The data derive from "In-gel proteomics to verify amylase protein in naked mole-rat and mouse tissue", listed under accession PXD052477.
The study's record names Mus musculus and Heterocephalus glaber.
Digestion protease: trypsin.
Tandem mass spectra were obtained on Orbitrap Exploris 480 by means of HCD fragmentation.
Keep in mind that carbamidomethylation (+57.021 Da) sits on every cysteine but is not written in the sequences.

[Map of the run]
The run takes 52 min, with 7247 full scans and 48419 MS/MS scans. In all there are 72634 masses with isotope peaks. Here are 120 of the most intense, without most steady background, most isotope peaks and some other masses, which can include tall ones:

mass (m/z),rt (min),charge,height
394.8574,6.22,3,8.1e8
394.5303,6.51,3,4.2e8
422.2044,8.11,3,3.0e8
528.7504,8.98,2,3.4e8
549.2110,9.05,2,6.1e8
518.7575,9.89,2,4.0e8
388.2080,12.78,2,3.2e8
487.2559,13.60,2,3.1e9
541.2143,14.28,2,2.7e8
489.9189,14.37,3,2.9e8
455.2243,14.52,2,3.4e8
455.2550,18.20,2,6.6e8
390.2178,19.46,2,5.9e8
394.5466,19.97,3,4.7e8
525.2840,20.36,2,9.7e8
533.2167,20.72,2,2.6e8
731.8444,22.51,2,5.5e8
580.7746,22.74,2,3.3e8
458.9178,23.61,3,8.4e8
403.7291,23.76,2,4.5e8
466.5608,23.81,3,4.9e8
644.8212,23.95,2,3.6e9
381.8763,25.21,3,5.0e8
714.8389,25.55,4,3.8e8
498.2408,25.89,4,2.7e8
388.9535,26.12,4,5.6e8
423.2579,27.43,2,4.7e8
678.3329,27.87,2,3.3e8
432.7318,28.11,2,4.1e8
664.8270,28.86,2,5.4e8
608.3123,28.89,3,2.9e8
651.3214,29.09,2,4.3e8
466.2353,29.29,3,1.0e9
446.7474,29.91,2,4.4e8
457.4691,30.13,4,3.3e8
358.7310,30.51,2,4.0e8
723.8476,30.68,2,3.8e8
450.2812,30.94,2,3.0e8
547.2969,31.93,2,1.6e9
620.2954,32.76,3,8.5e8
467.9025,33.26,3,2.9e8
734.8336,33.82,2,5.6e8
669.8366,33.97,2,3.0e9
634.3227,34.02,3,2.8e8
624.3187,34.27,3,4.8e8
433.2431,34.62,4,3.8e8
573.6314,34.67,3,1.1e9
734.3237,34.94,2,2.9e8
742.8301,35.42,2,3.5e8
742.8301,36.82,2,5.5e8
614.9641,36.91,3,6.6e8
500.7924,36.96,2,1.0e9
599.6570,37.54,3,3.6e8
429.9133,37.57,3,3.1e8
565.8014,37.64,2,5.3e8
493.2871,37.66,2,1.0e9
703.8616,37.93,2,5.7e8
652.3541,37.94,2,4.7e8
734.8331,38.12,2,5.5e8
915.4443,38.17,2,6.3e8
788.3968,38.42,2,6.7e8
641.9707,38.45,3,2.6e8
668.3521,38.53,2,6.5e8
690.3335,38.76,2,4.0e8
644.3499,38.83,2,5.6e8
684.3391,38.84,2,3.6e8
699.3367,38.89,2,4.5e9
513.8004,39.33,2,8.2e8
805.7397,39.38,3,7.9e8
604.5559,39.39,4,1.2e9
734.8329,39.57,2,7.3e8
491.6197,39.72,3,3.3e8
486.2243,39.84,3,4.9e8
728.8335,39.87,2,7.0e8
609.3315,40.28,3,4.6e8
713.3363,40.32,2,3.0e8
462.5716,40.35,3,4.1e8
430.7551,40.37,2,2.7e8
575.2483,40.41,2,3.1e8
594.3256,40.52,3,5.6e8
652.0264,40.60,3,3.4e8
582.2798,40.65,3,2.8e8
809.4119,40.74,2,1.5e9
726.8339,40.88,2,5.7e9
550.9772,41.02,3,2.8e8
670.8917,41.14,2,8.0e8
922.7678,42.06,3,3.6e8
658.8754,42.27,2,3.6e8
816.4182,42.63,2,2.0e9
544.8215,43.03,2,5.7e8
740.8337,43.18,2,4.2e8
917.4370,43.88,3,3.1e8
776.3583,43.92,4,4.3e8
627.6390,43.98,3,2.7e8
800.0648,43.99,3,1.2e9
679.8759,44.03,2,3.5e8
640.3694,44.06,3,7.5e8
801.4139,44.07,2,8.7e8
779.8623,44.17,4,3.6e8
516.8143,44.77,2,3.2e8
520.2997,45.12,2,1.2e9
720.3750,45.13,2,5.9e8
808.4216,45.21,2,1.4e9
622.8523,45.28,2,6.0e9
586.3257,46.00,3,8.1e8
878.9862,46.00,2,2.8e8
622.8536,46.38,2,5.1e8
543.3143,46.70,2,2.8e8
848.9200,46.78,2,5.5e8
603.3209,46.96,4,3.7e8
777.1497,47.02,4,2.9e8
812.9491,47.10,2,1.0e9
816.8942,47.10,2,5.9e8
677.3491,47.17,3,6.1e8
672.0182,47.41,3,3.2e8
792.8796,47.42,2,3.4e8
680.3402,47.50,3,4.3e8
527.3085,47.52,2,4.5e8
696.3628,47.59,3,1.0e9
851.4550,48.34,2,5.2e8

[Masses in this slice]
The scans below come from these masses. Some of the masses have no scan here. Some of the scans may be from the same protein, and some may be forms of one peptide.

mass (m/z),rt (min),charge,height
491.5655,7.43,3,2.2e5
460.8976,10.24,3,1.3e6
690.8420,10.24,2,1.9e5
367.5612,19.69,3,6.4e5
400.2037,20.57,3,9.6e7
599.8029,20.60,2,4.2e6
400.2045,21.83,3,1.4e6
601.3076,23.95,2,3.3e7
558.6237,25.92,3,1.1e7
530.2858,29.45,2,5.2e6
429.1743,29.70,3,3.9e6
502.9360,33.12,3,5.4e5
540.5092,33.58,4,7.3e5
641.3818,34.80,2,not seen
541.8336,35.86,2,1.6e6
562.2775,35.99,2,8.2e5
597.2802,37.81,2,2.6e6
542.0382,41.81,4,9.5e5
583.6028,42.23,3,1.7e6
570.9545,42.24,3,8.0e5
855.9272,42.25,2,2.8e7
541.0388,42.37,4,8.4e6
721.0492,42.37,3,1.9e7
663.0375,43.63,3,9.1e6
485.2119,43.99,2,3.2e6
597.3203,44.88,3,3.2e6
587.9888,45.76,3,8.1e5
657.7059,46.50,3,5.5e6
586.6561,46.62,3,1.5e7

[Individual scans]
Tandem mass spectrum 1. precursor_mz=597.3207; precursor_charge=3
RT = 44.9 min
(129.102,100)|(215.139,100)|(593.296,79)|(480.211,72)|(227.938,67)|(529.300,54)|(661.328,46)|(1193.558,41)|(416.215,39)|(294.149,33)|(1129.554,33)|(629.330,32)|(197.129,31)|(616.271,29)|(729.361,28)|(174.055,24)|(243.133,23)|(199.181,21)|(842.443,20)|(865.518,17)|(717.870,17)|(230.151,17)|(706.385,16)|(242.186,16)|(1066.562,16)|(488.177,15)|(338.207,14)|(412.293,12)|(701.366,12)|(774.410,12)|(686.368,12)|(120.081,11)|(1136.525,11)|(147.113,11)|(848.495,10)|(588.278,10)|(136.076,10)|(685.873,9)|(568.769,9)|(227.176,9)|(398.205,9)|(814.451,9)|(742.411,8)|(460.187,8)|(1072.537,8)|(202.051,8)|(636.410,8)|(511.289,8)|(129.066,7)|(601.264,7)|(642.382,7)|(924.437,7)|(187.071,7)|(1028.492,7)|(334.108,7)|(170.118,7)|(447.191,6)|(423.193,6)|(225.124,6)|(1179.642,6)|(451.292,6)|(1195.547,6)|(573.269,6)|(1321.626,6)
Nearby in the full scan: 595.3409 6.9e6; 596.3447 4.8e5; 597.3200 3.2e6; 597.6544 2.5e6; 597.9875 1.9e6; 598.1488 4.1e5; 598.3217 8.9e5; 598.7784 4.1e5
Matches:
  EILLKGPDW(+31.99)ILGEM(+15.99)K (strong)
Source protein: NADH dehydrogenase [ubiquinone] flavoprotein 1, mitochondrial (Ndufv1, Q91YT0, Mus musculus)
Peak assignments: 147.113 y1 +K; 294.149 y2 +M(+15.99); 423.193 y3 +E; 480.211 y4 +G; 593.296 y5 +L; 706.385 y6 +I; 924.437 y7 +W(+31.99); 1136.525 y9 +PD; 568.769 y9++; 1193.558 y10 +G; 1321.626 y11 +K; 661.328 y11++; 717.870 y12++ +L; 774.410 y13++ +L; 243.133 b2 +EI; 129.102 y1-H2O; 230.151 y2-CH4SO; 416.215 y4-CH4SO; 529.300 y5-CH4SO; 642.382 y6-CH4SO; 1072.537 y9-CH4SO; 1129.554 y10-CH4SO; 588.278 y10-H2O++; 629.330 y11-CH4SO++; 685.873 y12-CH4SO++; 742.411 y13-CH4SO++; 225.124 b2-H2O; 338.207 b3-H2O; 451.292 b4-H2O; 636.410 b6-H2O; 848.495 b8-H2O; 1066.562 b9-H2O; 1179.642 b10-H2O; 215.139 a2; 187.071 int GE; 199.181 int IL-CO; 227.176 int IL; 242.186 int LK; 334.108 int GEM(+15.99); 398.205 int KGPD; 412.293 int LLKG; 447.191 int DW(+31.99)I; 488.177 int GPDW(+31.99); 686.368 y12-CH4SO++ M+1

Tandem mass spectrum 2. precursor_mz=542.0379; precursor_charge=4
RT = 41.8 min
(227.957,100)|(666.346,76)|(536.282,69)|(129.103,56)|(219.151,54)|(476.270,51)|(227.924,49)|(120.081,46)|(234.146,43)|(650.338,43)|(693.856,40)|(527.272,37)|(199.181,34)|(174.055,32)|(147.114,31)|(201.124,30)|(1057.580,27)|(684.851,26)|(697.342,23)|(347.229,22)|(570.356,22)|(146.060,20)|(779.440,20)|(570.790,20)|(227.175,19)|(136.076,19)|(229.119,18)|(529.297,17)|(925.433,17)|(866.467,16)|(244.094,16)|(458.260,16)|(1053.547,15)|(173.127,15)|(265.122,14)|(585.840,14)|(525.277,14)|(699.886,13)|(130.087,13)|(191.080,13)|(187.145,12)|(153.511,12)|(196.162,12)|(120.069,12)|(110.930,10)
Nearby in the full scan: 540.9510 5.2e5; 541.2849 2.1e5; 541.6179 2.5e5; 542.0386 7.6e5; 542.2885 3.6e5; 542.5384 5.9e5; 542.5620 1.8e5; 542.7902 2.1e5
Matches:
  FVKGDARPAEIDSLW(+3.99)EISK (weak)
Source protein: NADH dehydrogenase [ubiquinone] flavoprotein 1, mitochondrial (Ndufv1, Q91YT0, Mus musculus), if the peptide is right
Peak assignments: 147.114 y1 +K; 234.146 y2 +S; 347.229 y3 +I; 476.270 y4 +E; 666.346 y5 +W(+3.99); 779.440 y6 +L; 866.467 y7 +S; 536.282 b10++; 650.338 b12++ +ID; 693.856 b13++ +S; 129.103 y1-H2O; 130.087 y1-NH3; 458.260 y4-H2O; 1053.547 b10-H2O; 527.272 b10-H2O++; 684.851 b13-H2O++; 219.151 a2; 173.127 int SL-CO; 201.124 int SL; 229.119 int ID; 244.094 int GDA; 120.081 Imm-F

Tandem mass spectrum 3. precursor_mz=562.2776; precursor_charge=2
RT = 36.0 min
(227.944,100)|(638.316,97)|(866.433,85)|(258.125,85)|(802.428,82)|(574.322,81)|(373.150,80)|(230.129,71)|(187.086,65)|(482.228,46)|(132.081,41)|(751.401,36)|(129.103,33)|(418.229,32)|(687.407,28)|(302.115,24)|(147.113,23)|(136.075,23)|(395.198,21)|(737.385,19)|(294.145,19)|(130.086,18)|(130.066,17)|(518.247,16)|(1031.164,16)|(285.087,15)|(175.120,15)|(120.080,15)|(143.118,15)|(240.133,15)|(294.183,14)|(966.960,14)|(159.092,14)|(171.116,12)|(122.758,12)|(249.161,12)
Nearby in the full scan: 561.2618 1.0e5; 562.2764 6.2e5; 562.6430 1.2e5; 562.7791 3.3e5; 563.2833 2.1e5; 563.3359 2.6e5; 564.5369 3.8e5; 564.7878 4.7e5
Matches:
  AWDIGVSTM(+15.99)K (very strong)
Source protein: Peptidyl-prolyl cis-trans isomerase FKBP5 (Fkbp5, Q64378, Mus musculus)
Peak assignments: 147.113 y1 +K; 294.145 y2 +M(+15.99); 395.198 y3 +T; 482.228 y4 +S; 638.316 y6 +GV; 751.401 y7 +I; 866.433 y8 +D; 258.125 b2 +AW; 373.150 b3 +D; 129.103 y1-H2O; 130.086 y1-NH3; 418.229 y4-CH4SO; 574.322 y6-CH4SO; 687.407 y7-CH4SO; 802.428 y8-CH4SO; 518.247 y9-NH3++; 230.129 a2; 302.115 int WD; 159.092 Imm-W

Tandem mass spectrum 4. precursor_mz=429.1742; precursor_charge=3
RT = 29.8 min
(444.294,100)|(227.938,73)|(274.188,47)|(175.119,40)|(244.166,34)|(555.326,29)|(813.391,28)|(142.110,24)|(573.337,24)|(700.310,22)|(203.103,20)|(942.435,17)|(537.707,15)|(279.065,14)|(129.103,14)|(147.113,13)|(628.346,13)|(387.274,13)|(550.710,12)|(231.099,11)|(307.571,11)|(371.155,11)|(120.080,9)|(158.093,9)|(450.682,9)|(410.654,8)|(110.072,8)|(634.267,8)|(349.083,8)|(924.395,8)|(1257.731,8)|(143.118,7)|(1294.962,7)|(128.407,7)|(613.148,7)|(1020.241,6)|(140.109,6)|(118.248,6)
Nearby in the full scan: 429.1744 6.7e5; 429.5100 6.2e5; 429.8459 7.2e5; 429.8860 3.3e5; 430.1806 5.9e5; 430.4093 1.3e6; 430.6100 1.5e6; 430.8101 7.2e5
Matches: unidentified

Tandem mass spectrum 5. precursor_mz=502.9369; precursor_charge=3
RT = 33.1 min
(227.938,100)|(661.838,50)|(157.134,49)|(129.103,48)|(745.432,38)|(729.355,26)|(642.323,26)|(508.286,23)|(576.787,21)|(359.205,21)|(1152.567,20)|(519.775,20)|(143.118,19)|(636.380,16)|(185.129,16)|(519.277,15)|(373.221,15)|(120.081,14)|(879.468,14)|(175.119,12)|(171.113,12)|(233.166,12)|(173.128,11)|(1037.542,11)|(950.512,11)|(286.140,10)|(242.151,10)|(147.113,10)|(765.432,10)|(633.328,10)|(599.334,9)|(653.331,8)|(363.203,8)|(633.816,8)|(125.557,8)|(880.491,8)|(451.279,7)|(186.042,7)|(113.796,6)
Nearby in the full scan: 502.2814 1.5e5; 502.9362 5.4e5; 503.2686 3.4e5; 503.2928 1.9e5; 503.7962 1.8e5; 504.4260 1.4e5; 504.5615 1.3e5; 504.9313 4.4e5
Matches:
  ALGLDSANEKGLYR (very strong)
Source protein: Peptidyl-prolyl cis-trans isomerase FKBP5 (Fkbp5, Q64378, Mus musculus)
Peak assignments: 175.119 y1 +R; 508.286 y4 +GLY; 636.380 y5 +K; 765.432 y6 +E; 879.468 y7 +N; 950.512 y8 +A; 1037.542 y9 +S; 519.277 y9++; 1152.567 y10 +D; 576.787 y10++; 633.328 y11++ +L; 661.838 y12++ +G; 185.129 b2 +AL; 242.151 b3 +G; 653.331 y12-NH3++; 157.134 a2; 143.118 int LG-CO; 171.113 int LG; 286.140 int GLD

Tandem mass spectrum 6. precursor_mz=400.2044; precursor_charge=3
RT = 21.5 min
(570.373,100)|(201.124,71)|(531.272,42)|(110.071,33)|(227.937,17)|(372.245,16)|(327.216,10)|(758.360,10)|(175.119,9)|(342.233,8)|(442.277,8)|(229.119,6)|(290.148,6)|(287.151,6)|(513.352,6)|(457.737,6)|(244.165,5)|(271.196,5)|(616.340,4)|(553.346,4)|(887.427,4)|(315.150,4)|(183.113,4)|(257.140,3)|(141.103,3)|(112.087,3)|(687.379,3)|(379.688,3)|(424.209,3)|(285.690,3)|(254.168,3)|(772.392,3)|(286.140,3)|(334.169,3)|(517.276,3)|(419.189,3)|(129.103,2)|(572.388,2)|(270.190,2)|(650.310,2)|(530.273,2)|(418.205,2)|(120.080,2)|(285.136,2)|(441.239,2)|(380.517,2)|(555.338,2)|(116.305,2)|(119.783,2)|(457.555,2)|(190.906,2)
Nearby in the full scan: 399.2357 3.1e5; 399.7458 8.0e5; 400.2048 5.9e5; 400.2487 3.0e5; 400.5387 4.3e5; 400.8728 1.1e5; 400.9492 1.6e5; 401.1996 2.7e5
Matches:
  HFRPELEDR (very strong)
Source protein: NADH dehydrogenase [ubiquinone] flavoprotein 1, mitochondrial (Ndufv1, Q91YT0, Mus musculus)
Peak assignments: 175.119 y1 +R; 290.148 y2 +D; 419.189 y3 +E; 758.360 y6 +PEL; 379.688 y6++; 457.737 y7++ +R; 531.272 y8++ +F; 285.136 b2 +HF; 441.239 b3 +R; 334.169 b5++ +PE; 424.209 b3-NH3; 650.310 b5-NH3; 257.140 a2; 530.273 int FRPE; 110.071 Imm-H; 112.087 Imm-R-NH3; 120.080 Imm-F

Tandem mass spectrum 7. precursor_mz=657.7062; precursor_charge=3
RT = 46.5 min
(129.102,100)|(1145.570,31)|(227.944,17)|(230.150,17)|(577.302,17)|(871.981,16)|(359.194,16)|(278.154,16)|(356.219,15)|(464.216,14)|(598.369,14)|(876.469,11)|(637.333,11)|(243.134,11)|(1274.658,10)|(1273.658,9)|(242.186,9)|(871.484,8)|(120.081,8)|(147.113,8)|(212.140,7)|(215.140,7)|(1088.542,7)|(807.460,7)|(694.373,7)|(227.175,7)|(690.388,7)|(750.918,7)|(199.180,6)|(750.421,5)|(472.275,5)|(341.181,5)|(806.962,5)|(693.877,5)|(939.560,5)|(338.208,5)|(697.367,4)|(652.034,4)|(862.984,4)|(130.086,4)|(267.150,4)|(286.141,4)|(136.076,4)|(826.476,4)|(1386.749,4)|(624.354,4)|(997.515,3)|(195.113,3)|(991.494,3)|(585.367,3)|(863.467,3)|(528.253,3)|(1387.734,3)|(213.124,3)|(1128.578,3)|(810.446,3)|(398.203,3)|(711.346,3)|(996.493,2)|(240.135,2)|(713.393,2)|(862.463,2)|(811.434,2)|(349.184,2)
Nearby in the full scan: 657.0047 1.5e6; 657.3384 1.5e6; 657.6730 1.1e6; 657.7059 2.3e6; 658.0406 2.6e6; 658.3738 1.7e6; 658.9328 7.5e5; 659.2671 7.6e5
Matches:
  TKEILLKGPDWILGEMK (very strong)
Source protein: NADH dehydrogenase [ubiquinone] flavoprotein 1, mitochondrial (Ndufv1, Q91YT0, Mus musculus)
Peak assignments: 147.113 y1 +K; 278.154 y2 +M; 464.216 y4 +GE; 577.302 y5 +L; 690.388 y6 +I; 876.469 y7 +W; 991.494 y8 +D; 1088.542 y9 +P; 1145.570 y10 +G; 1273.658 y11 +K; 637.333 y11++; 1386.749 y12 +L; 693.877 y12++; 750.421 y13++ +L; 806.962 y14++ +I; 871.484 y15++ +E; 230.150 b2 +TK; 359.194 b3 +E; 472.275 b4 +I; 585.367 b5 +L; 129.102 y1-H2O; 130.086 y1-NH3; 212.140 b2-H2O; 213.124 b2-NH3; 341.181 b3-H2O; 652.034 precursor-NH3+++; 199.180 int IL-CO; 215.140 int EI-CO; 227.175 int IL; 242.186 int LK; 243.134 int EI; 338.208 int EIL-H2O; 356.219 int EIL; 398.203 int KGPD; 694.373 y12++ M+1; 750.918 y13++ M+1; 807.460 y14++ M+1; 871.981 y15++ M+1; 1274.658 y11 M+1

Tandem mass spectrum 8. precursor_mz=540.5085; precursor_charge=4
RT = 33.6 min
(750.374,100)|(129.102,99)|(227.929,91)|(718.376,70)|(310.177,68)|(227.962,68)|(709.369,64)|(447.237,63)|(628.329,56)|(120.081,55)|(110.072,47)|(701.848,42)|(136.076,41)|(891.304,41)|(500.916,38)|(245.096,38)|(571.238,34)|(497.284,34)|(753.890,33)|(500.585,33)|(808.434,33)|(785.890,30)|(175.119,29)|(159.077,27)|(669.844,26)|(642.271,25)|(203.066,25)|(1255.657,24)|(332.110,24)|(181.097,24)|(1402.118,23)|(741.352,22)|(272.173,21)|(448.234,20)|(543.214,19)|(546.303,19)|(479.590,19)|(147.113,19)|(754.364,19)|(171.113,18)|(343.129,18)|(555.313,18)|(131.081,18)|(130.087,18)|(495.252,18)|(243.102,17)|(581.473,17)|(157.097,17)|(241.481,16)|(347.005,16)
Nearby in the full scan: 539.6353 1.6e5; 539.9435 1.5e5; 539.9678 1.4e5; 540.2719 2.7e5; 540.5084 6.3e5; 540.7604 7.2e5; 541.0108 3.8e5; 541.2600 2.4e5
Matches:
  VGTSDEAPM(+15.99)FGDKVYVHYK (very strong)
Source protein: Peptidyl-prolyl cis-trans isomerase FKBP5 (Fkbp5, Q64378, Mus musculus)
Peak assignments: 147.113 y1 +K; 310.177 y2 +Y; 447.237 y3 +H; 546.303 y4 +V; 709.369 y5 +Y; 808.434 y6 +V; 1255.657 y10; 628.329 y10++; 701.848 y11++ +M(+15.99); 750.374 y12++ +P; 500.585 y12+++; 785.890 y13++ +A; 157.097 b2 +VG; 130.087 y1-NH3; 669.844 y11-CH4SO++; 718.376 y12-CH4SO++; 753.890 y13-CH4SO++; 571.238 b6-H2O; 642.271 b7-H2O; 129.102 a2; 131.081 int GT-CO; 159.077 int GT; 203.066 int SD; 245.096 int PM(+15.99); 332.110 int SDE; 110.072 Imm-H; 120.081 Imm-F; 136.076 Imm-Y; 500.916 y12+++ M+1

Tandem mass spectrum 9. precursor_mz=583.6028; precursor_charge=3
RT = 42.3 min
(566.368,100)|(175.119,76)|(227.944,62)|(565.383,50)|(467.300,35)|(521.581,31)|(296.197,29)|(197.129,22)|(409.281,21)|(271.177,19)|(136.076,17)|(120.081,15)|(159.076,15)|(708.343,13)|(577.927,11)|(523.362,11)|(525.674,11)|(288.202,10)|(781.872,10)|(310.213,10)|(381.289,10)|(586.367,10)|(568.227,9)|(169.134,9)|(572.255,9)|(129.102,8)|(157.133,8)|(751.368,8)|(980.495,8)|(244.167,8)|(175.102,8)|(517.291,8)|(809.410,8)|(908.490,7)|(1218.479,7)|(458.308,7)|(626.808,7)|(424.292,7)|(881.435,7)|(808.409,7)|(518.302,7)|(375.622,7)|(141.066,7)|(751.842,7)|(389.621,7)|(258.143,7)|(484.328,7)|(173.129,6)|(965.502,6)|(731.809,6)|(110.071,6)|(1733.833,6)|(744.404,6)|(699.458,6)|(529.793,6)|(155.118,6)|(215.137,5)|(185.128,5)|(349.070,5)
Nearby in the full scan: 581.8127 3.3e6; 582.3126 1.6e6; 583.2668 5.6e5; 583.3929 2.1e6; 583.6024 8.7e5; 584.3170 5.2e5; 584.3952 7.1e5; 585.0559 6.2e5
Matches:
  GEFYNEASNLQVAIR and a calcium ion in place of two protons (+37.947 Da), position not fixed by the fragments (strong)
Source protein: NADH dehydrogenase [ubiquinone] flavoprotein 1, mitochondrial (Ndufv1, Q91YT0, Mus musculus)
Peak assignments: 175.119 y1 +R; 288.202 y2 +I; 458.308 y4 +VA; 586.367 y5 +Q; 699.458 y6 +L; 626.808 y11++; 708.343 y12++ +Y; 781.872 y13++ +F; 521.581 y13+++; 271.177 y2-NH3; 159.076 a2; 577.927 precursor-NH3+++; 120.081 Imm-F; 136.076 Imm-Y

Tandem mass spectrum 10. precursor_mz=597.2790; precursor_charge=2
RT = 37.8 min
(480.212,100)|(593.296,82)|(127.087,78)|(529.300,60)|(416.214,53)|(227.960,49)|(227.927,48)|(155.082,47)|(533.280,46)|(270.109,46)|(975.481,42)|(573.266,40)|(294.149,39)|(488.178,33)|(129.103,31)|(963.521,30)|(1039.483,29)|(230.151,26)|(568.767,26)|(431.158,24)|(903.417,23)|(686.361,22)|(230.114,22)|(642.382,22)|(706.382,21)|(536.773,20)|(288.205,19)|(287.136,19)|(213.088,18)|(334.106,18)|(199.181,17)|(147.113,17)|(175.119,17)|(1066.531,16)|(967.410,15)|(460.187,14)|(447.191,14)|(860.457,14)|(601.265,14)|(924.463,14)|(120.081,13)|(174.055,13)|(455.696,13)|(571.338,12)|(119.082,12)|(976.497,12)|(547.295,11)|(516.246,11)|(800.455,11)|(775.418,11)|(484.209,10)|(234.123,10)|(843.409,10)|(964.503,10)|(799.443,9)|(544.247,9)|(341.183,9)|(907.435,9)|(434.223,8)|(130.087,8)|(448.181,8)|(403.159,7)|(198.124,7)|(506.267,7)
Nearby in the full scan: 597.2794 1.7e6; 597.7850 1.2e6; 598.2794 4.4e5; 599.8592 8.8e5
Relative to scan 1, this peptide measures about 596.40 Da lighter. Recurring here: scan 1's y1, y2, y4, y5, y6 and y9++.
Matches:
  GPDW(+31.99)ILGEM(+15.99)K (strong)
Source protein: NADH dehydrogenase [ubiquinone] flavoprotein 1, mitochondrial (Ndufv1, Q91YT0, Mus musculus)
Peak assignments: 147.113 y1 +K; 294.149 y2 +M(+15.99); 480.212 y4 +GE; 593.296 y5 +L; 706.382 y6 +I; 924.463 y7 +W(+31.99); 1039.483 y8 +D; 568.767 y9++ +P; 155.082 b2 +GP; 270.109 b3 +D; 488.178 b4 +W(+31.99); 601.265 b5 +I; 129.103 y1-H2O; 130.087 y1-NH3; 230.151 y2-CH4SO; 416.214 y4-CH4SO; 529.300 y5-CH4SO; 642.382 y6-CH4SO; 860.457 y7-CH4SO; 907.435 y7-NH3; 975.481 y8-CH4SO; 536.773 y9-CH4SO++; 127.087 a2; 460.187 a4; 573.266 a5; 334.106 int GEM(+15.99); 431.158 int PDW(+31.99); 447.191 int DW(+31.99)I

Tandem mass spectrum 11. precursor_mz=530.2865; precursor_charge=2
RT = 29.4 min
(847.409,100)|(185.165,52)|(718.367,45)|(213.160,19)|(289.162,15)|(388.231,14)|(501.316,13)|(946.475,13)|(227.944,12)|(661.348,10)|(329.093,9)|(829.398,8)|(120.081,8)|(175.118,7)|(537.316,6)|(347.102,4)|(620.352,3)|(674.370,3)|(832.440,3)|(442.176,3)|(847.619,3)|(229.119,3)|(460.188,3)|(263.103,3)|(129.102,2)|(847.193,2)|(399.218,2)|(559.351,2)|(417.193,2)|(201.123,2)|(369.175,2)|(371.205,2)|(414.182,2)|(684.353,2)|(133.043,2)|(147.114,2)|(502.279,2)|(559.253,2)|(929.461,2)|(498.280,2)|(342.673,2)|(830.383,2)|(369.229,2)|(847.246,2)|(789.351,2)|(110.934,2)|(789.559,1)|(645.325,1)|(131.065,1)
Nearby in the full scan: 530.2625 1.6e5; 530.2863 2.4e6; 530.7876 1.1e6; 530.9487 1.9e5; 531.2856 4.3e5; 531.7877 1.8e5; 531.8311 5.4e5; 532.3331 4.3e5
Matches:
  LVEGCLVGGR (very strong)
Source protein: NADH dehydrogenase [ubiquinone] flavoprotein 1, mitochondrial (Ndufv1, Q91YT0, Mus musculus)
Peak assignments: 175.118 y1 +R; 289.162 y3 +GG; 388.231 y4 +V; 501.316 y5 +L; 661.348 y6 +C; 718.367 y7 +G; 847.409 y8 +E; 946.475 y9 +V; 213.160 b2 +LV; 399.218 b4 +EG; 559.253 b5 +C; 371.205 y4-NH3; 829.398 y8-H2O; 830.383 y8-NH3; 929.461 y9-NH3; 185.165 a2; 201.123 int VE-CO; 229.119 int VE; 329.093 int EGC-H2O; 347.102 int EGC; 460.188 int EGCL; 133.043 Imm-C(cam)

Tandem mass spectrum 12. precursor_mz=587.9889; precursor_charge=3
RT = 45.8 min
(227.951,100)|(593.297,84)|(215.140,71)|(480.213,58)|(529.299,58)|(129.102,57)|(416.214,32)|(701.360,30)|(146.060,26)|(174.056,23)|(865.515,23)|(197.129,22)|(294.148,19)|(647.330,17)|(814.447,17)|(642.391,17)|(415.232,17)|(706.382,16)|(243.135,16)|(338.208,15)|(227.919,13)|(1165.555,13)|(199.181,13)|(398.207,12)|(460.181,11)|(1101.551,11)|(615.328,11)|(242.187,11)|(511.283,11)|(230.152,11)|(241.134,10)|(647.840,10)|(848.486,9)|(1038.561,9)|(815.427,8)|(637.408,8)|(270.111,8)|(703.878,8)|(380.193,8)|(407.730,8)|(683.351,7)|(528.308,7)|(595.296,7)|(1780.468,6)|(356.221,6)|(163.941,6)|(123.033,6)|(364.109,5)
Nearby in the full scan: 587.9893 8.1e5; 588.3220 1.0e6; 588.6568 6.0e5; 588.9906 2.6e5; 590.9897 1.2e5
Compared with scan 1, this peptide measures about 28.00 Da lighter. The peaks in common include that scan's b2, y2, y4, y5 and y6. Shifted by that mass, divided by the ion's charge: scan 1's y10 to 1165.555, y11++ to 647.330, y12++ to 703.878.
Matches:
  EILLKGPDW(+3.99)ILGEM(+15.99)K (strong)
Source protein: NADH dehydrogenase [ubiquinone] flavoprotein 1, mitochondrial (Ndufv1, Q91YT0, Mus musculus)
Peak assignments: 294.148 y2 +M(+15.99)K; 480.213 y4 +GE; 593.297 y5 +L; 706.382 y6 +I; 1165.555 y10; 647.330 y11++ +K; 703.878 y12++ +L; 243.135 b2 +EI; 356.221 b3 +L; 129.102 y1-H2O; 230.152 y2-CH4SO; 416.214 y4-CH4SO; 529.299 y5-CH4SO; 615.328 y11-CH4SO++; 338.208 b3-H2O; 848.486 b8-H2O; 1038.561 b9-H2O; 215.140 a2; 270.111 int GPD; 398.207 int KGPD; 460.181 int GPDW(+3.99)

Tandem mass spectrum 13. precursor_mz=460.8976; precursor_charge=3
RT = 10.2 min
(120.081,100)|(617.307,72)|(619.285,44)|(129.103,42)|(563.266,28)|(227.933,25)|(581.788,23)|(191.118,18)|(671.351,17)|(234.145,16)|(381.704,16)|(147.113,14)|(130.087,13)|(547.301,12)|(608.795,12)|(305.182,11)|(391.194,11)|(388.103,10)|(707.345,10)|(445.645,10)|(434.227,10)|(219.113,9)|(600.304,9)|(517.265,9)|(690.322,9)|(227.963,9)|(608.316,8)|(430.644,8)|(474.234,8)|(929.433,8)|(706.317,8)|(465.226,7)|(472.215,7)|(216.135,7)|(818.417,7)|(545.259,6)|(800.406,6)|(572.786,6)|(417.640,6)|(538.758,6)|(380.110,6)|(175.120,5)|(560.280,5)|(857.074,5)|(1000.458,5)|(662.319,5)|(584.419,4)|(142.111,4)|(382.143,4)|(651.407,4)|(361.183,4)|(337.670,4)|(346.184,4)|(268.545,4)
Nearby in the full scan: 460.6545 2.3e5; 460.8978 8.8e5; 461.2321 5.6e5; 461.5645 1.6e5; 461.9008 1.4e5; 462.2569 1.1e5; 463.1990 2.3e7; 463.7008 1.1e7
Matches:
  FAERDAKEEASK (very strong)
Source protein: Peptidyl-prolyl cis-trans isomerase FKBP5 (Fkbp5, Q64378, Mus musculus)
Peak assignments: 147.113 y1 +K; 234.145 y2 +S; 305.182 y3 +A; 434.227 y4 +E; 563.266 y5 +E; 346.184 y6++ +K; 381.704 y7++ +A; 517.265 y9++ +RD; 581.788 y10++ +E; 617.307 y11++ +A; 219.113 b2 +FA; 619.285 b5 +ERD; 690.322 b6 +A; 818.417 b7 +K; 474.234 b8++ +E; 538.758 b9++ +E; 129.103 y1-H2O; 130.087 y1-NH3; 216.135 y2-H2O; 545.259 y5-H2O; 337.670 y6-NH3++; 572.786 y10-H2O++; 800.406 b7-H2O; 465.226 b8-H2O++; 191.118 a2; 472.215 int AERD; 120.081 Imm-F

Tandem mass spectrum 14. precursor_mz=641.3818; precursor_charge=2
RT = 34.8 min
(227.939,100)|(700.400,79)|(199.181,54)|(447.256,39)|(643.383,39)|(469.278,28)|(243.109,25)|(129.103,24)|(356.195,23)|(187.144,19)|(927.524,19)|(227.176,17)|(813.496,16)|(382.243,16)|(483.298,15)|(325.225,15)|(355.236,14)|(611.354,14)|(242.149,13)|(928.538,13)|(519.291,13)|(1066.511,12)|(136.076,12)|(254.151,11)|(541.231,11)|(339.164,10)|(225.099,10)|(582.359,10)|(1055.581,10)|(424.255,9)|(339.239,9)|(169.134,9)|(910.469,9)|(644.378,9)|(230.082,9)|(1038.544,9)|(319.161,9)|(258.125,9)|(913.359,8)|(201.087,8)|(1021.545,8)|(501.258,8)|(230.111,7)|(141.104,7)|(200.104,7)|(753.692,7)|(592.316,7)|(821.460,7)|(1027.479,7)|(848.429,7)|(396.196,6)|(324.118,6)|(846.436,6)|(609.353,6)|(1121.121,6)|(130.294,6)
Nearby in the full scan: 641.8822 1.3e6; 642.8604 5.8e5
Matches:
  LIQNLGPVKTQA (very strong)
Source protein: Inositol polyphosphate 1-phosphatase (Inpp1, P49442, Mus musculus)
Peak assignments: 319.161 y3 +TQA; 447.256 y4 +K; 643.383 y6 +PV; 700.400 y7 +G; 813.496 y8 +L; 927.524 y9 +N; 1055.581 y10 +Q; 227.176 b2 +LI; 355.236 b3 +Q; 469.278 b4 +N; 582.359 b5 +L; 200.104 y2-H2O; 201.087 y2-NH3; 1038.544 y10-NH3; 519.291 y10-H2O++; 199.181 a2; 242.149 int IQ; 243.109 int QN; 254.151 int GPV; 325.225 int PVK; 356.195 int IQN; 382.243 int GPVK

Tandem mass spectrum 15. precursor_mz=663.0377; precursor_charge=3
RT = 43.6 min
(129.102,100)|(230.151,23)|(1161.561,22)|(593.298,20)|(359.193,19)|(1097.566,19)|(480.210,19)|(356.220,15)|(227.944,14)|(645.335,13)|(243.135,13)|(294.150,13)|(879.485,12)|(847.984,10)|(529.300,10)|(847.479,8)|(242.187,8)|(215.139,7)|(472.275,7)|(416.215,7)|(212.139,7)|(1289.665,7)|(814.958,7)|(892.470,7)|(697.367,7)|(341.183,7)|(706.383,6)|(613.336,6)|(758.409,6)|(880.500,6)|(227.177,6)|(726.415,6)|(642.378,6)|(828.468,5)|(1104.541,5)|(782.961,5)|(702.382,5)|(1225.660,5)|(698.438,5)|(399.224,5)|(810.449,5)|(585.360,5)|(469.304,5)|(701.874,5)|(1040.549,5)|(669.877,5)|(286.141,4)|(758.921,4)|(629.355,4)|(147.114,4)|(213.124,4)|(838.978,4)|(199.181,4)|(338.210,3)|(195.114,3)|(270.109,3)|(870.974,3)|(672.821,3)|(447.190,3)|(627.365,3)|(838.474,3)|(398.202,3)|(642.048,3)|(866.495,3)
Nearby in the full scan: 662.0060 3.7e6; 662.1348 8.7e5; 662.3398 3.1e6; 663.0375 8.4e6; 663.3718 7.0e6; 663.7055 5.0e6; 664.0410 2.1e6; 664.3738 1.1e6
Against scan 7, the neutral mass is about 15.99 Da heavier. Shared peaks include that scan's b2, b3, b4, b5 and y1. Moved by the same mass: that scan's y2 to 294.150, y4 to 480.210, y5 to 593.298, y6 to 706.383, y7 to 892.470.
Matches:
  TKEILLKGPDWILGEM(+15.99)K (very strong)
Source protein: NADH dehydrogenase [ubiquinone] flavoprotein 1, mitochondrial (Ndufv1, Q91YT0, Mus musculus)
Peak assignments: 147.114 y1 +K; 294.150 y2 +M(+15.99); 480.210 y4 +GE; 593.298 y5 +L; 706.383 y6 +I; 892.470 y7 +W; 1104.541 y9 +PD; 1161.561 y10 +G; 1289.665 y11 +K; 645.335 y11++; 701.874 y12++ +L; 758.409 y13++ +L; 814.958 y14++ +I; 879.485 y15++ +E; 629.355 y16+++ +K; 230.151 b2 +TK; 359.193 b3 +E; 472.275 b4 +I; 585.360 b5 +L; 698.438 b6 +L; 782.961 b14++; 847.479 b15++ +E; 129.102 y1-H2O; 416.215 y4-CH4SO; 529.300 y5-CH4SO; 828.468 y7-CH4SO; 1040.549 y9-CH4SO; 1097.566 y10-CH4SO; 1225.660 y11-CH4SO; 613.336 y11-CH4SO++; 669.877 y12-CH4SO++; 726.415 y13-CH4SO++; 870.974 y15-NH3++; 212.139 b2-H2O; 213.124 b2-NH3; 341.183 b3-H2O; 838.474 b15-H2O++; 838.978 b15-NH3++; 199.181 int IL-CO; 215.139 int EI-CO; 227.177 int IL; 242.187 int LK; 243.135 int EI; 270.109 int GPD; 338.210 int EIL-H2O; 356.220 int EIL; 398.202 int KGPD; 447.190 int LGEM(+15.99); 469.304 int EILL; 847.984 b15++ M+1

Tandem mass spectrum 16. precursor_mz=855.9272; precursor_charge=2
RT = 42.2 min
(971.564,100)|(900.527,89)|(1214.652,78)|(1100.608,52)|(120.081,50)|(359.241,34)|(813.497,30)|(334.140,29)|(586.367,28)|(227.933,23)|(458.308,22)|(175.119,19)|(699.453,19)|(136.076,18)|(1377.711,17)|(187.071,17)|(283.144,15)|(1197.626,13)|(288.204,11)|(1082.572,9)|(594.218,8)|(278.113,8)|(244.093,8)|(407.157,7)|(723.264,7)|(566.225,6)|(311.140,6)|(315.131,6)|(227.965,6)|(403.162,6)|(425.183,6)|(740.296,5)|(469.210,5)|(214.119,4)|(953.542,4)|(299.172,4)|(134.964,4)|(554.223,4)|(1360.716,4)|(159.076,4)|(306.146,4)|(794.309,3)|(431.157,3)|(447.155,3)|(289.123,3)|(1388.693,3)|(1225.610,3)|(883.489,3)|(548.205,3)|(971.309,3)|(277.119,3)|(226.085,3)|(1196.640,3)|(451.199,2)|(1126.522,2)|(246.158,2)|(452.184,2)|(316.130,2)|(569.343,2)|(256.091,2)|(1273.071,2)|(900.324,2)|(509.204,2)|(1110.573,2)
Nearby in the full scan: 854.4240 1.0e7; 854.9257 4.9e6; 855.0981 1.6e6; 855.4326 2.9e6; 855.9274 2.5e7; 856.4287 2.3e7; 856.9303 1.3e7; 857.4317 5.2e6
Relative to scan 9, this peptide measures about 37.95 Da lighter. Recurring here: scan 9's y1, y2, y4, y5 and y6.
Matches:
  GEFYNEASNLQVAIR (very strong)
Source protein: NADH dehydrogenase [ubiquinone] flavoprotein 1, mitochondrial (Ndufv1, Q91YT0, Mus musculus)
Peak assignments: 175.119 y1 +R; 288.204 y2 +I; 359.241 y3 +A; 458.308 y4 +V; 586.367 y5 +Q; 699.453 y6 +L; 813.497 y7 +N; 900.527 y8 +S; 971.564 y9 +A; 1100.608 y10 +E; 1214.652 y11 +N; 1377.711 y12 +Y; 187.071 b2 +GE; 334.140 b3 +F; 740.296 b6 +YNE; 569.343 y5-NH3; 1196.640 y11-H2O; 1197.626 y11-NH3; 316.130 b3-H2O; 594.218 b5-NH3; 723.264 b6-NH3; 159.076 a2; 306.146 a3; 244.093 int NE; 277.119 int EF; 278.113 int YN; 283.144 int FY-CO; 299.172 int QVA; 311.140 int FY; 315.131 int NEA; 407.157 int YNE; 425.183 int FYN; 554.223 int EFYN; 120.081 Imm-F; 136.076 Imm-Y

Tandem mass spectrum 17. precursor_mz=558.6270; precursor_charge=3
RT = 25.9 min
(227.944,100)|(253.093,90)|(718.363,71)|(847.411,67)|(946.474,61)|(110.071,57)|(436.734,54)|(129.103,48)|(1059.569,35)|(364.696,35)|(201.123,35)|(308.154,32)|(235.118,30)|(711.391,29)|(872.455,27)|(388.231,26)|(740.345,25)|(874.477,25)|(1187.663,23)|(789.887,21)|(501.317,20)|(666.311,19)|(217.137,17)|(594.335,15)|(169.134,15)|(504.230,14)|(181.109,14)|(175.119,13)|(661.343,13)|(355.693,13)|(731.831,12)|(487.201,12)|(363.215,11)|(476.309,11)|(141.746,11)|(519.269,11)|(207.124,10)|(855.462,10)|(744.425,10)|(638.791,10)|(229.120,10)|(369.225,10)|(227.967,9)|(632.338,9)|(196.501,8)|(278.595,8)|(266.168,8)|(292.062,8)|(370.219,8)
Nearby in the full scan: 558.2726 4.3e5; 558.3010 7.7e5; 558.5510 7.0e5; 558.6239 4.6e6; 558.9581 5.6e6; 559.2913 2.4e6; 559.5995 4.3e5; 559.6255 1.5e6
Compared with scan 11, the neutral mass is about 614.30 Da heavier. Recurring here: scan 11's y1, y4, y5, y6, y7, y8 and y9.
Matches:
  HDPHKLVEGCLVGGR (strong)
Source protein: NADH dehydrogenase [ubiquinone] flavoprotein 1, mitochondrial (Ndufv1, Q91YT0, Mus musculus)
Peak assignments: 175.119 y1 +R; 388.231 y4 +VGG; 501.317 y5 +L; 661.343 y6 +C; 718.363 y7 +G; 847.411 y8 +E; 946.474 y9 +V; 1059.569 y10 +L; 1187.663 y11 +K; 594.335 y11++; 711.391 y13++ +PH; 253.093 b2 +HD; 487.201 b4 +PH; 308.154 b5++ +K; 364.696 b6++ +L; 370.219 y4-H2O; 355.693 b6-H2O++; 201.123 int VE-CO; 207.124 int PH-CO; 229.120 int VE; 235.118 int PH; 363.215 int PHK; 110.071 Imm-H

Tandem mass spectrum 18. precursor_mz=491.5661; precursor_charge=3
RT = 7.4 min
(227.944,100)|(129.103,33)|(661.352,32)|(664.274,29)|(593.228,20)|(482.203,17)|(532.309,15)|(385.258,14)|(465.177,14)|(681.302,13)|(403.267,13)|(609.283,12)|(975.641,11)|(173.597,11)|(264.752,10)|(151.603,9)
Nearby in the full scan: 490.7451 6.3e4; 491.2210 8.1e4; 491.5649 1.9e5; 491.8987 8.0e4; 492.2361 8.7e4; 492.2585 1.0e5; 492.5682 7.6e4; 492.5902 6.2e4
Matches:
  QHESQAMEEGKAK (strong)
Source protein: Peptidyl-prolyl cis-trans isomerase FKBP5 (Fkbp5, Q64378, Mus musculus)
Peak assignments: 403.267 y4; 532.309 y5 +E; 661.352 y6 +E; 482.203 b4; 681.302 b6 +QA; 129.103 y1-H2O; 385.258 y4-H2O; 465.177 b4-NH3; 593.228 b5-NH3; 664.274 b6-NH3

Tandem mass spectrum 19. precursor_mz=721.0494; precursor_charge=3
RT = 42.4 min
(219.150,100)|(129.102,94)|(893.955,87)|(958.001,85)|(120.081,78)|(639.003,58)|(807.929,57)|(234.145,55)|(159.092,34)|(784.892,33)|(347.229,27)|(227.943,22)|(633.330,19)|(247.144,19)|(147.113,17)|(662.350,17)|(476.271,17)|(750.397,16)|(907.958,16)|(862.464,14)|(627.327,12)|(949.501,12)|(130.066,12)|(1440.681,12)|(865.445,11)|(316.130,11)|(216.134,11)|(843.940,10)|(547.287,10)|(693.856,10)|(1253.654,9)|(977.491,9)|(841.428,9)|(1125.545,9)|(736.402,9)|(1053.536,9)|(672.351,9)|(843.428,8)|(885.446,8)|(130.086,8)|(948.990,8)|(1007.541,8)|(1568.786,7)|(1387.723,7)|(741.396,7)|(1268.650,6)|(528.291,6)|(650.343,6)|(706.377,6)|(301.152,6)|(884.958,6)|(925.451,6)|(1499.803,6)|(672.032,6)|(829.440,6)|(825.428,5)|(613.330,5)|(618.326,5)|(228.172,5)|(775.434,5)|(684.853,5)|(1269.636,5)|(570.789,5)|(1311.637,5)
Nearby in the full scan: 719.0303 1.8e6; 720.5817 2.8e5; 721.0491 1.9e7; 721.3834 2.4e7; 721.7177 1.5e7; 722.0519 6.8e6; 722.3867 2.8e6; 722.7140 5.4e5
Matches:
  FVKGDARPAEIDSLWEISK (very strong)
Source protein: NADH dehydrogenase [ubiquinone] flavoprotein 1, mitochondrial (Ndufv1, Q91YT0, Mus musculus)
Peak assignments: 147.113 y1 +K; 234.145 y2 +S; 347.229 y3 +I; 476.271 y4 +E; 662.350 y5 +W; 775.434 y6 +L; 862.464 y7 +S; 977.491 y8 +D; 1387.723 y12; 807.929 y14++ +AR; 865.445 y15++ +D; 893.955 y16++ +G; 958.001 y17++ +K; 639.003 y17+++; 1007.541 y18++ +V; 247.144 b2 +FV; 547.287 b5 +KGD; 618.326 b6 +A; 650.343 b12++; 693.856 b13++ +S; 1499.803 b14 +L; 750.397 b14++; 843.428 b15++ +W; 907.958 b16++ +E; 129.102 y1-H2O; 130.086 y1-NH3; 216.134 y2-H2O; 884.958 y16-H2O++; 885.446 y16-NH3++; 948.990 y17-H2O++; 301.152 b6-NH3++; 1053.536 b10-H2O; 684.853 b13-H2O++; 741.396 b14-H2O++; 219.150 a2; 228.172 int VK; 316.130 int WE; 120.081 Imm-F; 159.092 Imm-W

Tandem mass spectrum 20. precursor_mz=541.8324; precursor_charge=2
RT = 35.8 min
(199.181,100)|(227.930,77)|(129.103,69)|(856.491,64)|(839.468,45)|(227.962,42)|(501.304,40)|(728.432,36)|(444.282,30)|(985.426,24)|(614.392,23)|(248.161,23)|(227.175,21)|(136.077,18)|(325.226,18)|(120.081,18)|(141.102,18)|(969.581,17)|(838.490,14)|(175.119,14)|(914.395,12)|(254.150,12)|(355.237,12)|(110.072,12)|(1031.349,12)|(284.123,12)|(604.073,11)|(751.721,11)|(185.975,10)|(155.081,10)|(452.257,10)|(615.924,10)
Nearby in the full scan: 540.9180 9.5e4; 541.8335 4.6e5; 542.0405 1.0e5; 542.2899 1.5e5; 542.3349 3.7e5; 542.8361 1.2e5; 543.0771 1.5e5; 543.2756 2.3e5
Relative to scan 14, this peptide measures about 199.10 Da lighter. Recurring here: scan 14's b2 and b3. Moved by the same mass: that scan's y4 to 248.161 (y2 here), y6 to 444.282 (y4 here), y7 to 501.304 (y5 here), y8 to 614.392 (y6 here), y9 to 728.432 (y7 here).
Matches:
  LIQNLGPVKT (very strong)
Source protein: Inositol polyphosphate 1-phosphatase (Inpp1, P49442, Mus musculus)
Peak assignments: 248.161 y2 +KT; 444.282 y4 +PV; 501.304 y5 +G; 614.392 y6 +L; 728.432 y7 +N; 856.491 y8 +Q; 969.581 y9 +I; 227.175 b2 +LI; 355.237 b3 +Q; 838.490 y8-H2O; 839.468 y8-NH3; 452.257 b4-NH3; 199.181 a2; 155.081 int GP; 254.150 int GPV; 325.226 int PVK

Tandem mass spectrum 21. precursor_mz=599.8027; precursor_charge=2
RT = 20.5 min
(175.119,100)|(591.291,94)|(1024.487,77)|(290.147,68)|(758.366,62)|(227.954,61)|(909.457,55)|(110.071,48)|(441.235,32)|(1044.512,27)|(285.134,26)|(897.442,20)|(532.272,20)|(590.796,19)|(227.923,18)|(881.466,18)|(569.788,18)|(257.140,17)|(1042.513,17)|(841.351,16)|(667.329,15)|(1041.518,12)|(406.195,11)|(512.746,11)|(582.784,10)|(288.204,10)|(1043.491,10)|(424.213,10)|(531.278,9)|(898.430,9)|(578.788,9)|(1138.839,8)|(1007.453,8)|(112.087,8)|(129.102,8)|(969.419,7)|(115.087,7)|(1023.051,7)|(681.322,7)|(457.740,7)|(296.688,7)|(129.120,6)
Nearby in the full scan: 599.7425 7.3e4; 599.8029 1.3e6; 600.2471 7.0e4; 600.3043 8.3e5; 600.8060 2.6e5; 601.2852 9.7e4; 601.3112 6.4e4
Same neutral mass as scan 6, at another charge. Recurring here: that scan's b2, b3, y1, y2, y6, y7++ and y8++.
Matches:
  HFRPELEDR (very strong)
Source protein: NADH dehydrogenase [ubiquinone] flavoprotein 1, mitochondrial (Ndufv1, Q91YT0, Mus musculus)
Peak assignments: 175.119 y1 +R; 290.147 y2 +D; 532.272 y4 +LE; 758.366 y6 +PE; 457.740 y7++ +R; 531.278 y8++ +F; 285.134 b2 +HF; 441.235 b3 +R; 667.329 b5 +PE; 909.457 b7 +LE; 1024.487 b8 +D; 512.746 b8++; 897.442 y7-NH3; 1044.512 y8-NH3; 424.213 b3-NH3; 1007.453 b8-NH3; 257.140 a2; 881.466 a7; 590.796 precursor-H2O++; 591.291 precursor-NH3++; 110.071 Imm-H; 112.087 Imm-R-NH3

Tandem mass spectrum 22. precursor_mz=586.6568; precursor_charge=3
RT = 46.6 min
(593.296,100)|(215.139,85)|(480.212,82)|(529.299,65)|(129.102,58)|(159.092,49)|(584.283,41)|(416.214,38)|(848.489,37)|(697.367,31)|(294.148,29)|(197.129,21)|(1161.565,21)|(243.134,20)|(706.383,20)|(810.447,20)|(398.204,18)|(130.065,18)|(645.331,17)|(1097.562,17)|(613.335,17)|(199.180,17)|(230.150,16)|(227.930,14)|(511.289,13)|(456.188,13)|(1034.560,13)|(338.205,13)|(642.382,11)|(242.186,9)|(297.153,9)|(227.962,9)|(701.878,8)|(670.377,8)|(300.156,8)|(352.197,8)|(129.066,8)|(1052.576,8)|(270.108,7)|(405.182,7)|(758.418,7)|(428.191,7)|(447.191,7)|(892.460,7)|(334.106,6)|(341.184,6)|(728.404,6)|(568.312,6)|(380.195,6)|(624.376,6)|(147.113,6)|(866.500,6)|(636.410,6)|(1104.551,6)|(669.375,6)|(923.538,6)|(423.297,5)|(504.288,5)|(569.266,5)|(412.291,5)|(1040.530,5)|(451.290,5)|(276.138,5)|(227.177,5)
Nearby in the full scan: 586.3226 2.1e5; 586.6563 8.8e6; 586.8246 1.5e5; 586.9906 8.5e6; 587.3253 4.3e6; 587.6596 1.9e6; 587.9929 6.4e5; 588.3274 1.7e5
Compared with scan 12, this peptide measures about 4.00 Da lighter. Shared peaks include that scan's b2, y2, y4, y5 and y6. Moved by the same mass, divided by the ion's charge: that scan's y10 to 1161.565, y11++ to 645.331, y12++ to 701.878.
Matches:
  EILLKGPDWILGEM(+15.99)K (very strong)
Source protein: NADH dehydrogenase [ubiquinone] flavoprotein 1, mitochondrial (Ndufv1, Q91YT0, Mus musculus)
Peak assignments: 147.113 y1 +K; 294.148 y2 +M(+15.99); 480.212 y4 +GE; 593.296 y5 +L; 297.153 y5++; 706.383 y6 +I; 892.460 y7 +W; 1104.551 y9 +PD; 1161.565 y10 +G; 645.331 y11++ +K; 701.878 y12++ +L; 758.418 y13++ +L; 243.134 b2 +EI; 866.500 b8; 1052.576 b9 +W; 129.102 y1-H2O; 230.150 y2-CH4SO; 276.138 y2-H2O; 405.182 y3-H2O; 416.214 y4-CH4SO; 529.299 y5-CH4SO; 642.382 y6-CH4SO; 1097.562 y10-CH4SO; 613.335 y11-CH4SO++; 338.205 b3-H2O; 451.290 b4-H2O; 636.410 b6-H2O; 848.489 b8-H2O; 1034.560 b9-H2O; 215.139 a2; 199.180 int IL-CO; 227.177 int IL; 242.186 int LK; 270.108 int GPD; 300.156 int LGE; 334.106 int GEM(+15.99); 398.204 int KGPD; 412.291 int LLKG; 447.191 int LGEM(+15.99); 456.188 int GPDW; 159.092 Imm-W

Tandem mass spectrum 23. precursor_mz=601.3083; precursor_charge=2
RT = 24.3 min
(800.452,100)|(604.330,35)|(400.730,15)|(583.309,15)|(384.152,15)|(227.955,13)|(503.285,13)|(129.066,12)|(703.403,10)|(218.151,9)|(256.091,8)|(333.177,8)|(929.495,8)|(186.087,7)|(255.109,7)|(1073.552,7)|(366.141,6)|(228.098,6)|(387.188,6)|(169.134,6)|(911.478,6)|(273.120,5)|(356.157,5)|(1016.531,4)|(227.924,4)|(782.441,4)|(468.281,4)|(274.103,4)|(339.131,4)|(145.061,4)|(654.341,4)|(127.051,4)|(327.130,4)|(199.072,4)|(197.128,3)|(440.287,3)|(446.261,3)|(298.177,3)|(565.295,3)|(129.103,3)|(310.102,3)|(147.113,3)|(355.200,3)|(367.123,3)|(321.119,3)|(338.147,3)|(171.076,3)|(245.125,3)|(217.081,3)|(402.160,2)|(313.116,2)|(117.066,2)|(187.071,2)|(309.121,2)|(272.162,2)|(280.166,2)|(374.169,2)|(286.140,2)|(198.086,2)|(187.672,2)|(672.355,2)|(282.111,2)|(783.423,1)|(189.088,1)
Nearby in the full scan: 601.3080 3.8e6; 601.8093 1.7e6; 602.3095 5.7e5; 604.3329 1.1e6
Matches: none found

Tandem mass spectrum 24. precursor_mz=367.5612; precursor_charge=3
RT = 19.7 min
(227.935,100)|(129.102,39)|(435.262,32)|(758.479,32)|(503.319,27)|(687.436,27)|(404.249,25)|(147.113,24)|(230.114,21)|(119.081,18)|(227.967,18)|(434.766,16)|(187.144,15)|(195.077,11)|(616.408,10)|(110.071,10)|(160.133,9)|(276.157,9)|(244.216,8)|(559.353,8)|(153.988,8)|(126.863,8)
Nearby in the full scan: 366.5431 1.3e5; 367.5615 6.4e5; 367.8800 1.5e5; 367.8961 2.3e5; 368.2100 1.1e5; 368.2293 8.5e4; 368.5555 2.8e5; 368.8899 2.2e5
Matches:
  LTQAAIVKEK (very strong)
Source protein: Peptidyl-prolyl cis-trans isomerase FKBP5 (Fkbp5, Q64378, Mus musculus)
Peak assignments: 147.113 y1 +K; 276.157 y2 +E; 404.249 y3 +K; 503.319 y4 +V; 616.408 y5 +I; 687.436 y6 +A; 758.479 y7 +A; 129.102 y1-H2O; 434.766 y8-H2O++; 435.262 y8-NH3++; 187.144 a2; 230.114 int TQ

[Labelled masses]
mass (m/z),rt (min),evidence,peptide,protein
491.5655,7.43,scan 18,QHESQAMEEGKAK,Fkbp5
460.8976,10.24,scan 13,FAERDAKEEASK,Fkbp5
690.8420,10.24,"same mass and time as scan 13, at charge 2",FAERDAKEEASK,Fkbp5
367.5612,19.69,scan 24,LTQAAIVKEK,Fkbp5
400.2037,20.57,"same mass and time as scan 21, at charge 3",HFRPELEDR,Ndufv1
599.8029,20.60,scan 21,HFRPELEDR,Ndufv1
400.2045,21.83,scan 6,HFRPELEDR,Ndufv1
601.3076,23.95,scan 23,not assigned,-
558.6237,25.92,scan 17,HDPHKLVEGCLVGGR,Ndufv1
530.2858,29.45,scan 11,LVEGCLVGGR,Ndufv1
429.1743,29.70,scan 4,not assigned,-
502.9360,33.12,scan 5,ALGLDSANEKGLYR,Fkbp5
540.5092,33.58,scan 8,VGTSDEAPM(+15.99)FGDKVYVHYK,Fkbp5
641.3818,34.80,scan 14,LIQNLGPVKTQA,Inpp1
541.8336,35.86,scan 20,LIQNLGPVKT,Inpp1
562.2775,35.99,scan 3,AWDIGVSTM(+15.99)K,Fkbp5
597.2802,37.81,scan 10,GPDW(+31.99)ILGEM(+15.99)K,Ndufv1
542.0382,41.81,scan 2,FVKGDARPAEIDSLW(+3.99)EISK (only a guess),"Ndufv1, if the peptide is right"
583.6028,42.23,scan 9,"GEFYNEASNLQVAIR plus a calcium ion in place of two protons (+37.947 Da), site not determined",Ndufv1
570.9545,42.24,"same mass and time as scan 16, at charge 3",GEFYNEASNLQVAIR,Ndufv1
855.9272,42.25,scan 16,GEFYNEASNLQVAIR,Ndufv1
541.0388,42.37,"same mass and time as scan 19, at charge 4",FVKGDARPAEIDSLWEISK,Ndufv1
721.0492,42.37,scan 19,FVKGDARPAEIDSLWEISK,Ndufv1
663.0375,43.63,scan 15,TKEILLKGPDWILGEM(+15.99)K,Ndufv1
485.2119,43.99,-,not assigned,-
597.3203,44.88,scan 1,EILLKGPDW(+31.99)ILGEM(+15.99)K,Ndufv1
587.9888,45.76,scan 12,EILLKGPDW(+3.99)ILGEM(+15.99)K,Ndufv1
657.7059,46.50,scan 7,TKEILLKGPDWILGEMK,Ndufv1
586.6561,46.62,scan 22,EILLKGPDWILGEM(+15.99)K,Ndufv1

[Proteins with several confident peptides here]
- Scans 1, 6, 7, 9, 10, 11, 12, 15, 16, 17, 19, 21 and 22: 8 peptides of NADH dehydrogenase [ubiquinone] flavoprotein 1, mitochondrial (Ndufv1, Q91YT0, Mus musculus). These scans cover residues 65-81, 133-147, 160-174, 399-417 and 441-449 of its 464 residues. Scan 2 may belong here too.
- Scans 3, 5, 8, 13, 18 and 24: 6 peptides of Peptidyl-prolyl cis-trans isomerase FKBP5 (Fkbp5, Q64378, Mus musculus). These scans cover residues 40-58, 89-98, 265-274, 343-356, 416-427 and 441-453 of its 456 residues.
- Scans 14 and 20: 2 peptides of Inositol polyphosphate 1-phosphatase (Inpp1, P49442, Mus musculus). These scans cover residues 385-396 of its 396 residues.